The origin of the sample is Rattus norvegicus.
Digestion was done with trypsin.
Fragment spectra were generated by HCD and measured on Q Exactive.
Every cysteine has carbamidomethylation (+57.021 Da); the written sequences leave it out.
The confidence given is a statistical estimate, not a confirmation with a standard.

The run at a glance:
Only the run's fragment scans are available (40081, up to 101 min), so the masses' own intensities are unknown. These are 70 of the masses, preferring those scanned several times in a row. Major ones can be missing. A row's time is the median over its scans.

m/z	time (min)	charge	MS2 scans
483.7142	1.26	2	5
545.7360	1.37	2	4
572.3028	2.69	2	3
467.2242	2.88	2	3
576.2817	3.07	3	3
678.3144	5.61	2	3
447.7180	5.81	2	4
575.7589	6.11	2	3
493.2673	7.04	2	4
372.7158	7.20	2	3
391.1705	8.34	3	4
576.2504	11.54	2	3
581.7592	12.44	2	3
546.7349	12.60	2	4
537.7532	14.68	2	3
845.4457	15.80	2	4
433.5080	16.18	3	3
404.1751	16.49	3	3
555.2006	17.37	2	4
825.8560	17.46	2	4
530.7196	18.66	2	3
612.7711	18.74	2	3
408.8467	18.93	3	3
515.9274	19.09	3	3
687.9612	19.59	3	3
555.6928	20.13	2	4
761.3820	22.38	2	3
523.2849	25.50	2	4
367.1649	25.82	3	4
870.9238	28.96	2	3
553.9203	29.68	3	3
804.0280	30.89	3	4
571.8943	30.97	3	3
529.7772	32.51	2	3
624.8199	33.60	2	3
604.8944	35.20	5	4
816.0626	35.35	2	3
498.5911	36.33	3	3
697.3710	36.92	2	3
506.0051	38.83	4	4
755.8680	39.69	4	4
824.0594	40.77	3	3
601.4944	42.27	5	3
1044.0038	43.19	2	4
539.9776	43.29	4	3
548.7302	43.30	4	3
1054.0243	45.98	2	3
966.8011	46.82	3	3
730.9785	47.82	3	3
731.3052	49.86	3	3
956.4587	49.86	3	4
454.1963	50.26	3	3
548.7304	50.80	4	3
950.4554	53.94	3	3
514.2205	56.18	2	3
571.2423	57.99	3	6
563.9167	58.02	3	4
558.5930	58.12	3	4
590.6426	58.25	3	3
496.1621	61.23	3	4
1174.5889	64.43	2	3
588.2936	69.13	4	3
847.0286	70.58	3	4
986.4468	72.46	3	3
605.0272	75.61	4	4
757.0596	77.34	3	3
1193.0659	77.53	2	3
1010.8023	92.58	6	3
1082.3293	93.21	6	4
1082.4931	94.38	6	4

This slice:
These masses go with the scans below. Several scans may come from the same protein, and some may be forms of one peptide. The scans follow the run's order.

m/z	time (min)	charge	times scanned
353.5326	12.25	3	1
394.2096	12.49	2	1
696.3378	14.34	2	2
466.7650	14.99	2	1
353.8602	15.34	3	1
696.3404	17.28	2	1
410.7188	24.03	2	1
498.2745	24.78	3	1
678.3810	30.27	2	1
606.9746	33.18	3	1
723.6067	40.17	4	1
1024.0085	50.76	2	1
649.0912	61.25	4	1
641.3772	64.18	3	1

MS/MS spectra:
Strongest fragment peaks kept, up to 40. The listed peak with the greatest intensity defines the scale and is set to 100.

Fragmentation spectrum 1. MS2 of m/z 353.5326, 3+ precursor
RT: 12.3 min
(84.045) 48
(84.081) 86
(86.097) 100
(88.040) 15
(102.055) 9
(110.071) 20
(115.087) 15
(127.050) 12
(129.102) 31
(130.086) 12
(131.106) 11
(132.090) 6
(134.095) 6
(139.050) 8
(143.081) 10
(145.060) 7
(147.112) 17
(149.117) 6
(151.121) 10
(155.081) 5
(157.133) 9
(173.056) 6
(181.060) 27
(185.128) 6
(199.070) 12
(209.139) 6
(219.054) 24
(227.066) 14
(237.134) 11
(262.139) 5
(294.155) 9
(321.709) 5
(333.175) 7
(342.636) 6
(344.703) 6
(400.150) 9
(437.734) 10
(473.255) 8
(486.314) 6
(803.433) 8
Fragment ions:
m/z 84.081: K-NH3 immonium
m/z 86.097: L/I immonium
m/z 88.040: D immonium
m/z 129.102: y1-H2O
m/z 130.086: y1-NH3
m/z 147.112: y1
m/z 157.133: a2
m/z 185.128: b2
m/z 262.139: y2
m/z 333.175: y3
m/z 344.703: y6++
m/z 437.734: y8++
m/z 473.255: y9++
m/z 803.433: y7
Ranked matches:
* IAADNKLADK: 0.99

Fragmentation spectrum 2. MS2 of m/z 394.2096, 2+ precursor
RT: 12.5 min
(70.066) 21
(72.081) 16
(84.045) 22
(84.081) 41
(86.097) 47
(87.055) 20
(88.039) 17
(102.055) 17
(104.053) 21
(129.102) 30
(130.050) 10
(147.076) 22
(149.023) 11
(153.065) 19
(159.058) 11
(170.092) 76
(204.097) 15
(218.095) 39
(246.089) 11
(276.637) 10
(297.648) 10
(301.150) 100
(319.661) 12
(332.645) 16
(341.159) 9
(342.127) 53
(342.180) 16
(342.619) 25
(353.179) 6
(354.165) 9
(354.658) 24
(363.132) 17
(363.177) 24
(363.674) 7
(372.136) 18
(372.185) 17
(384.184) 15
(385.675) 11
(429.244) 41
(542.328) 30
Fragment ions:
m/z 70.066: P immonium
m/z 84.045: Q-NH3 immonium
m/z 84.081: K-NH3 immonium
m/z 86.097: L/I immonium
m/z 87.055: a1
m/z 104.053: M immonium
m/z 130.050: y1-NH3
m/z 147.076: y1
m/z 204.097: y2
m/z 218.095: a2
m/z 246.089: b2
m/z 301.150: y3
m/z 429.244: y4
m/z 542.328: y5
Ranked matches:
* NMIKPGQ: 0.95

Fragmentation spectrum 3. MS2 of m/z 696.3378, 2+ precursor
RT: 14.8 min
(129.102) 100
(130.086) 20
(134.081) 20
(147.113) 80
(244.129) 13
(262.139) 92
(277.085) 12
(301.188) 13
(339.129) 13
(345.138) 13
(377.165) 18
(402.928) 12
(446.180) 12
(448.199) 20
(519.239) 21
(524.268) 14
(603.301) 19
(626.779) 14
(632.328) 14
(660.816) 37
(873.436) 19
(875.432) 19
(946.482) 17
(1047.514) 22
Fragment ions:
m/z 129.102: y1-H2O
m/z 130.086: y1-NH3
m/z 147.113: y1
m/z 244.129: y2-H2O
m/z 262.139: y2
m/z 345.138: b4
m/z 377.165: y3
m/z 446.180: b5
m/z 448.199: y4
m/z 519.239: y5
m/z 524.268: y10++
m/z 603.301: y12++
m/z 632.328: y6
m/z 660.816: y13++
m/z 873.436: b9
m/z 875.432: y8
m/z 946.482: y9
m/z 1047.514: y10
Ranked matches:
* AN(+0.98)GTTADKIAADN(+0.98)K: 0.99

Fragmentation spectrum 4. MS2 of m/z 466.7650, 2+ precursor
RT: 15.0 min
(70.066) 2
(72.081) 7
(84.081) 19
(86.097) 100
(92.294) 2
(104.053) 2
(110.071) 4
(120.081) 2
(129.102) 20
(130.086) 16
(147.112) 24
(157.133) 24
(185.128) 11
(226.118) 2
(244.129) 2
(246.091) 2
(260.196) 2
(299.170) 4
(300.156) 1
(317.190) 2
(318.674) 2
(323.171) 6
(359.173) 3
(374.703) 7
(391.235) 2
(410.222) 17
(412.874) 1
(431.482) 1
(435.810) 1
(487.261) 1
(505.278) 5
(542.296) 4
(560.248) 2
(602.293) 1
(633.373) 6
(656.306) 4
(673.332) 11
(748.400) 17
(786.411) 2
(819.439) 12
Fragment ions:
m/z 84.081: K-NH3 immonium
m/z 86.097: L/I immonium
m/z 104.053: M immonium
m/z 129.102: y1-H2O
m/z 130.086: y1-NH3
m/z 147.112: y1
m/z 157.133: a2
m/z 185.128: b2
m/z 244.129: int. DK
m/z 246.091: int. NM
m/z 260.196: y2
m/z 300.156: b3
m/z 317.190: y5++
m/z 359.173: int. NMI
m/z 374.703: y6++
m/z 391.235: y3
m/z 410.222: y7++
m/z 505.278: y4
m/z 542.296: b5
m/z 633.373: y5
m/z 656.306: b6-NH3
m/z 673.332: b6
m/z 748.400: y6
m/z 786.411: b7
m/z 819.439: y7
Ranked matches:
* LADKNMIK: 0.99

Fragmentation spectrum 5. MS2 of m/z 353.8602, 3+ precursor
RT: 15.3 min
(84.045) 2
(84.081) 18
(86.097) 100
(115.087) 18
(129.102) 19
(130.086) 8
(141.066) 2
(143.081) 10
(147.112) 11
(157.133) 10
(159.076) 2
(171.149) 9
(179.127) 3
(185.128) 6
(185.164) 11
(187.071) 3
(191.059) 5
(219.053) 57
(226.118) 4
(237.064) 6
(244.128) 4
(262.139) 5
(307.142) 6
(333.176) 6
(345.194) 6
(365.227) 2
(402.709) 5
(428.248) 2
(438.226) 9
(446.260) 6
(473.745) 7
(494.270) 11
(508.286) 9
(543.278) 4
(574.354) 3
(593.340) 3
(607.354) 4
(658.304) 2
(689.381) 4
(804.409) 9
Relative to scan 1, this peptide measures about 0.98 Da heavier. The peaks in common include that scan's b2, y1, y2 and y3. Moved by the same mass, divided by the ion's charge: that scan's y6++ to 345.194, y7 to 804.409, y8++ to 438.226, y9++ to 473.745.
Fragment ions:
m/z 84.081: K-NH3 immonium
m/z 86.097: L/I immonium
m/z 115.087: int. AA-CO
m/z 129.102: y1-H2O
m/z 130.086: y1-NH3
m/z 143.081: int. AA
m/z 147.112: y1
m/z 157.133: a2
m/z 159.076: int. AD-CO
m/z 185.128: b2
m/z 187.071: int. AD
m/z 244.128: y2-H2O
m/z 262.139: y2
m/z 333.176: y3
m/z 345.194: y6++
m/z 402.709: y7++
m/z 428.248: y4-H2O
m/z 438.226: y8++
m/z 446.260: y4
m/z 473.745: y9++
m/z 574.354: y5
m/z 689.381: y6
m/z 804.409: y7
Ranked matches:
* IAADN(+0.98)KLADK: 0.99

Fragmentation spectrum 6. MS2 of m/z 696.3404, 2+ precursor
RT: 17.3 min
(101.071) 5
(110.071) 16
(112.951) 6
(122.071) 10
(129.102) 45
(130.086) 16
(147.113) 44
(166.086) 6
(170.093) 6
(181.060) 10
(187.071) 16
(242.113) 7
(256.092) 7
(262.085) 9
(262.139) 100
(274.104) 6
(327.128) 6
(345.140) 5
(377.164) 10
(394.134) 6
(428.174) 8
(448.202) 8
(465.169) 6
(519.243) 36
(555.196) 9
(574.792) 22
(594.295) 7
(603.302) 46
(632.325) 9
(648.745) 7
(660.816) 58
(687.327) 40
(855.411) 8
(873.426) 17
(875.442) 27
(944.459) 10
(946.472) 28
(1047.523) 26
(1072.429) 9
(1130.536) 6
Same precursor as scan 3, but 2 min later. The peaks in common include that scan's y4, y5, y6, y8, y9, y10, y12++ and y13++.
Fragment ions:
m/z 129.102: y1-H2O
m/z 130.086: y1-NH3
m/z 147.113: y1
m/z 187.071: b2
m/z 256.092: int. N(+0.98)GT-H2O
m/z 262.139: y2
m/z 274.104: int. N(+0.98)GT
m/z 327.128: b4-H2O
m/z 345.140: b4
m/z 377.164: y3
m/z 428.174: b5-H2O
m/z 448.202: y4
m/z 519.243: y5
m/z 574.792: y11++
m/z 594.295: y12-H2O++
m/z 603.302: y12++
m/z 632.325: y6
m/z 660.816: y13++
m/z 687.327: parent-H2O++
m/z 855.411: b9-H2O
m/z 873.426: b9
m/z 875.442: y8
m/z 944.459: b10
m/z 946.472: y9
m/z 1047.523: y10
m/z 1130.536: b12
Ranked matches:
* AN(+0.98)GTTADKIAADN(+0.98)K: 0.90

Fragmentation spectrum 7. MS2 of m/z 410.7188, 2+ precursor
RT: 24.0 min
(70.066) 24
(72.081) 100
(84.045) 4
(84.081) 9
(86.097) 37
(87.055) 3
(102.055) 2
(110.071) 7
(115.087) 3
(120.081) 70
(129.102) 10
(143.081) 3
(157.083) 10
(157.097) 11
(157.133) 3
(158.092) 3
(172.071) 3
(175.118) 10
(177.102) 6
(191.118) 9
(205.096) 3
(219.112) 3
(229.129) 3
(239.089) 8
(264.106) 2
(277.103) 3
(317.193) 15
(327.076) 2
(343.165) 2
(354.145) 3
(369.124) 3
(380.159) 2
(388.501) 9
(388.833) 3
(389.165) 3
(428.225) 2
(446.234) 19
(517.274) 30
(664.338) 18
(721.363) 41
Fragment ions:
m/z 72.081: V immonium
m/z 120.081: F immonium
m/z 129.102: a2
m/z 157.097: b2
m/z 158.092: y1-NH3
m/z 175.118: y1
m/z 177.102: int. FG-CO
m/z 191.118: int. AF-CO
m/z 205.096: int. FG
m/z 219.112: int. AF
m/z 428.225: y4-H2O
m/z 446.234: y4
m/z 664.338: y6
m/z 721.363: y7
Ranked matches:
* VGAFGVDR: 0.90

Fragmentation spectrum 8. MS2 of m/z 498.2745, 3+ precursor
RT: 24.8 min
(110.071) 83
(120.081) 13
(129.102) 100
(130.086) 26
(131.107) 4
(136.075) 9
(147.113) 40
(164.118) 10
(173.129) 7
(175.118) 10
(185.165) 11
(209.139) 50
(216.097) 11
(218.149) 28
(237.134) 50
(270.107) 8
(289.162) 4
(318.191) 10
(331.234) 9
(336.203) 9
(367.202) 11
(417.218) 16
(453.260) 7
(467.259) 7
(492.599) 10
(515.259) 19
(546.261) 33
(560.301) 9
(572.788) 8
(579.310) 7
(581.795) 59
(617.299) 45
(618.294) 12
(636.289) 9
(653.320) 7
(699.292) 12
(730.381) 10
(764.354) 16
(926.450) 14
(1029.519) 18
Fragment ions:
m/z 110.071: H immonium
m/z 129.102: y1-H2O
m/z 130.086: y1-NH3
m/z 147.113: y1
m/z 209.139: a2
m/z 218.149: y2
m/z 237.134: b2
m/z 270.107: int. PGD
m/z 318.191: b3-H2O
m/z 331.234: y3
m/z 336.203: b3
m/z 367.202: b7++
m/z 467.259: b9++
m/z 492.599: parent-NH3+++
m/z 515.259: y10++
m/z 560.301: y5
m/z 572.788: b11-H2O++
m/z 579.310: y11++
m/z 581.795: b11++
m/z 1029.519: y10
Ranked matches:
* HVVKPGDTVNDIAK: 0.99

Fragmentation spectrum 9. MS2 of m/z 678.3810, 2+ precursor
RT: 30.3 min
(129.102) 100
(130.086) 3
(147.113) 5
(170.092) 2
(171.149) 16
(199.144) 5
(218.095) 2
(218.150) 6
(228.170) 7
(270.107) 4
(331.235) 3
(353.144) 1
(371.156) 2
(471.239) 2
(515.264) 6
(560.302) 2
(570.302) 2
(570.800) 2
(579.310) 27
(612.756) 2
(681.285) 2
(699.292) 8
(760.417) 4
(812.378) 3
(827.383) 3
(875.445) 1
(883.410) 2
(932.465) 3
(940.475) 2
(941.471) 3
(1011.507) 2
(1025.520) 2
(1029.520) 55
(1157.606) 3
Compared with scan 8, this peptide measures about 137.05 Da lighter. Shared peaks include that scan's y1, y2, y3, y5, y10, y10++ and y11++. Moved by the same mass: scan 8's b3 to 199.144 (b2 here).
Fragment ions:
m/z 129.102: y1-H2O
m/z 130.086: y1-NH3
m/z 147.113: y1
m/z 171.149: a2
m/z 199.144: b2
m/z 218.150: y2
m/z 228.170: int. VK
m/z 270.107: int. PGD
m/z 331.235: y3
m/z 371.156: int. PGDT
m/z 515.264: y10++
m/z 560.302: y5
m/z 570.302: y11-H2O++
m/z 570.800: y11-NH3++
m/z 579.310: y11++
m/z 760.417: y7
m/z 875.445: y8
m/z 932.465: y9
m/z 1011.507: y10-H2O
m/z 1025.520: b10
m/z 1029.520: y10
m/z 1157.606: y11
Ranked matches:
* VVKPGDTVNDIAK: 0.99

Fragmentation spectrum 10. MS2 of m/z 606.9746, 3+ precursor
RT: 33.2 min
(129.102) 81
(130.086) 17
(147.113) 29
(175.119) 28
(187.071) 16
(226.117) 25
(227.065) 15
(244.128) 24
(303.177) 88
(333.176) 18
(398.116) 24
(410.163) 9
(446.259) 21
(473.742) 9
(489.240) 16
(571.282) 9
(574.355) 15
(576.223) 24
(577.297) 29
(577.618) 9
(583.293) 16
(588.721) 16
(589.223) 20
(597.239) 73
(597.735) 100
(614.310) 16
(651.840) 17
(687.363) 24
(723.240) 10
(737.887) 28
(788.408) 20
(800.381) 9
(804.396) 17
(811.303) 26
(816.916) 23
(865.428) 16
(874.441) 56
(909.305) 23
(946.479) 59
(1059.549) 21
Compared with scan 6, the neutral mass is about 427.24 Da heavier. The peaks in common include that scan's b2 and y1. Shifted by that mass, divided by the ion's charge: that scan's y3 to 804.396 (y7 here), y5 to 946.479 (y9 here), y6 to 1059.549 (y10 here), y11++ to 788.408 (y15++ here), y12++ to 816.916 (y16++ here).
Fragment ions:
m/z 129.102: y1-H2O
m/z 130.086: y1-NH3
m/z 147.113: y1
m/z 187.071: b2
m/z 227.065: b3-NH3
m/z 244.128: y2-H2O
m/z 333.176: y3
m/z 446.259: y4
m/z 473.742: y9++
m/z 574.355: y5
m/z 583.293: y17+++
m/z 651.840: y12++
m/z 687.363: y13++
m/z 737.887: y14++
m/z 788.408: y15++
m/z 804.396: y7
m/z 816.916: y16++
m/z 865.428: y17-H2O++
m/z 874.441: y17++
m/z 946.479: y9
m/z 1059.549: y10
Ranked matches:
* AN(+0.98)GTTADKIAADN(+0.98)KLADK: 0.98

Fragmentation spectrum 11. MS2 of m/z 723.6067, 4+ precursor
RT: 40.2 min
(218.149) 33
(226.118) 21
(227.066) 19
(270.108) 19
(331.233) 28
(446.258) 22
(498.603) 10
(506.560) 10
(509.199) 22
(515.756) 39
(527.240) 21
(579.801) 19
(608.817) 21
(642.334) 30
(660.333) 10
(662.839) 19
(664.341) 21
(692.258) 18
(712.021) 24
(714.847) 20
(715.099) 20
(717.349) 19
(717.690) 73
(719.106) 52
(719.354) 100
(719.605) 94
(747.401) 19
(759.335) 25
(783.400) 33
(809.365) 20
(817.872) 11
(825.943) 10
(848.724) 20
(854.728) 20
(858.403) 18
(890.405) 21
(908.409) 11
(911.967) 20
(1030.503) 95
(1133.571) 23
Fragment ions:
m/z 218.149: y2
m/z 227.066: b2-H2O
m/z 270.108: int. PGD
m/z 331.233: y3
m/z 446.258: y4
m/z 498.603: y14+++
m/z 515.756: y10++
m/z 579.801: y11++
m/z 719.106: parent-H2O++++
m/z 719.354: parent-NH3++++
m/z 719.605: parent-NH3++++ isotope
m/z 747.401: y14++
m/z 759.335: b15-H2O++
m/z 783.400: y23+++
m/z 817.872: b16++
m/z 858.403: b17-H2O++
m/z 1030.503: y10
Ranked matches:
* EDGNKPGKEDGN(+0.98)GVHVVKPGDTVN(+0.98)DIAK: 0.65
* EDGN(+0.98)KPGKEDGNGVHVVKPGDTVN(+0.98)DIAK: 0.20
* anything else: 0.15
The peaks do not settle the modification site.

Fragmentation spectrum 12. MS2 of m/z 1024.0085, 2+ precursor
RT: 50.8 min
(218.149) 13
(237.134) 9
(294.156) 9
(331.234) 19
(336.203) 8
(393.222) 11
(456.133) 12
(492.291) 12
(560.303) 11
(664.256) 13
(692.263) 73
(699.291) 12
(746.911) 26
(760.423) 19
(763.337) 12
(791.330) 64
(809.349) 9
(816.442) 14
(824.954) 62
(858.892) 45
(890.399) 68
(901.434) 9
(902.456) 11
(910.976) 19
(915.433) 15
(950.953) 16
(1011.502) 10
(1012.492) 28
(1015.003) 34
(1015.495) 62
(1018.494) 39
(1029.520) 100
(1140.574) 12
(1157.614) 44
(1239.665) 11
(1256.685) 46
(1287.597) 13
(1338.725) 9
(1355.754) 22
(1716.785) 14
Compared with scan 8, this peptide measures about 554.20 Da heavier. The peaks in common include scan 8's y2, y3, y5 and y10. Moved by the same mass, divided by the ion's charge: that scan's b2 to 791.330 (b8 here), b3 to 890.399 (b9 here), b11++ to 858.892 (b17++ here).
Fragment ions:
m/z 218.149: y2
m/z 237.134: int. VH
m/z 294.156: int. GVH
m/z 331.234: y3
m/z 336.203: int. VHV
m/z 393.222: int. GVHV
m/z 456.133: b5
m/z 560.303: y5
m/z 692.263: b7
m/z 746.911: y14++
m/z 760.423: y7
m/z 763.337: a8
m/z 791.330: b8
m/z 816.442: y16-NH3++
m/z 824.954: y16++
m/z 858.892: b17++
m/z 890.399: b9
m/z 915.433: b18++
m/z 950.953: b19++
m/z 1011.502: y10-H2O
m/z 1012.492: y10-NH3
m/z 1015.003: parent-H2O++
m/z 1015.495: parent-NH3++
m/z 1018.494: b10
m/z 1029.520: y10
m/z 1157.614: y11
m/z 1239.665: y12-NH3
m/z 1256.685: y12
m/z 1287.597: b13
m/z 1338.725: y13-NH3
m/z 1355.754: y13
m/z 1716.785: b17
Ranked matches:
* EDGN(-17.03)GVHVVKPGDTVNDIAK: 0.65
* anything else: 0.35

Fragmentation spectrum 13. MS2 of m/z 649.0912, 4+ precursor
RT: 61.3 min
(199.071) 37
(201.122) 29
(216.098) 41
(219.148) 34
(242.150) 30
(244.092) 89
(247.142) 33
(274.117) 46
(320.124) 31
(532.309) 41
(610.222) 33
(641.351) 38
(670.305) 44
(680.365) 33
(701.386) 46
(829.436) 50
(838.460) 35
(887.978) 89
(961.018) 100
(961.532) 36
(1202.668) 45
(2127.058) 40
Fragment ions:
m/z 216.098: a2
m/z 244.092: b2
m/z 641.351: y16+++
m/z 701.386: y6
m/z 829.436: y14-H2O++
m/z 838.460: y14++
m/z 887.978: y15++
m/z 961.532: y16++
m/z 1202.668: y10
Ranked matches:
* NEESLVFVQ(+0.98)TDKPIYKPEQTVK: 0.80
* anything else: 0.20

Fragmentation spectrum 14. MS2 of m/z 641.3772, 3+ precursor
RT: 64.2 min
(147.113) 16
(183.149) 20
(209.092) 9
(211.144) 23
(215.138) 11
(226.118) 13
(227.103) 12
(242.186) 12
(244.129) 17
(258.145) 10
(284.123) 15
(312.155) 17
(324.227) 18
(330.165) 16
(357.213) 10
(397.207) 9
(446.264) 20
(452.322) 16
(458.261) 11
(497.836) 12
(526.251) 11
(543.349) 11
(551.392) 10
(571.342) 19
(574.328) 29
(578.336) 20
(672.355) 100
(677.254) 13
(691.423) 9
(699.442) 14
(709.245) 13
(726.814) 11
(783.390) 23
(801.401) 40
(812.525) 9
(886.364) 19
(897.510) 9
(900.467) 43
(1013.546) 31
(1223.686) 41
Fragment ions:
m/z 147.113: y1
m/z 183.149: int. PL-CO
m/z 211.144: int. PL
m/z 215.138: int. TI
m/z 226.118: b2-H2O
m/z 227.103: b2-NH3
m/z 242.186: int. IK
m/z 244.129: b2
m/z 258.145: y2-H2O
m/z 284.123: int. PEG
m/z 312.155: int. DTI-H2O
m/z 324.227: int. PLL
m/z 330.165: int. DTI
m/z 397.207: int. PEGL
m/z 446.264: y4
m/z 452.322: int. IIKP
m/z 458.261: b4
m/z 526.251: int. PEGLE
m/z 543.349: a5
m/z 571.342: b5
m/z 672.355: y6
m/z 699.442: b6
m/z 783.390: y7-H2O
m/z 801.401: y7
m/z 897.510: y16++
m/z 900.467: y8
m/z 1013.546: y9
m/z 1223.686: y11
Ranked matches:
* KDTIIKPLLVEPEGLEK: 0.99

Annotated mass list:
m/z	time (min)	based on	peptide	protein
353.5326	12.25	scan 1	IAADNKLADK	spa of Staphylococcus aureus, a contaminant
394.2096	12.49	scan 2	NMIKPGQ	spa of Staphylococcus aureus, a contaminant
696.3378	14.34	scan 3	AN(+0.98)GTTADKIAADN(+0.98)K	spa of Staphylococcus aureus, a contaminant
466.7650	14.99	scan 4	LADKNMIK	spa of Staphylococcus aureus, a contaminant
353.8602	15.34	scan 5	IAADN(+0.98)KLADK	spa of Staphylococcus aureus, a contaminant
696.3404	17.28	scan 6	AN(+0.98)GTTADKIAADN(+0.98)K	spa of Staphylococcus aureus, a contaminant
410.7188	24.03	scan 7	VGAFGVDR	Itgav
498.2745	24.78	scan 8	HVVKPGDTVNDIAK	spa of Staphylococcus aureus, a contaminant
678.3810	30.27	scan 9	VVKPGDTVNDIAK	spa of Staphylococcus aureus, a contaminant
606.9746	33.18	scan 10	AN(+0.98)GTTADKIAADN(+0.98)KLADK	spa of Staphylococcus aureus, a contaminant
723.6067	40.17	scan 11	EDGNKPGKEDGN(+0.98)GVHVVKPGDTVN(+0.98)DIAK (site uncertain)	spa of Staphylococcus aureus, a contaminant
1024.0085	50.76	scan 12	EDGN(-17.03)GVHVVKPGDTVNDIAK (uncertain)	spa of Staphylococcus aureus, a contaminant, if the peptide is right
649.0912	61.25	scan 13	NEESLVFVQ(+0.98)TDKPIYKPEQTVK (uncertain)	A2M of Bos taurus, a contaminant, if the peptide is right
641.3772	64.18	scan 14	KDTIIKPLLVEPEGLEK	A2M of Bos taurus, a contaminant

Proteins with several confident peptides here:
- Scans 1, 2, 3, 4, 5, 6, 8, 9, 10 and 11: 8 peptides of Immunoglobulin G-binding protein A (spa, P38507, Staphylococcus aureus), a common contaminant. These scans cover residues 401-453 of its 508 residues. Scan 12 may belong here too.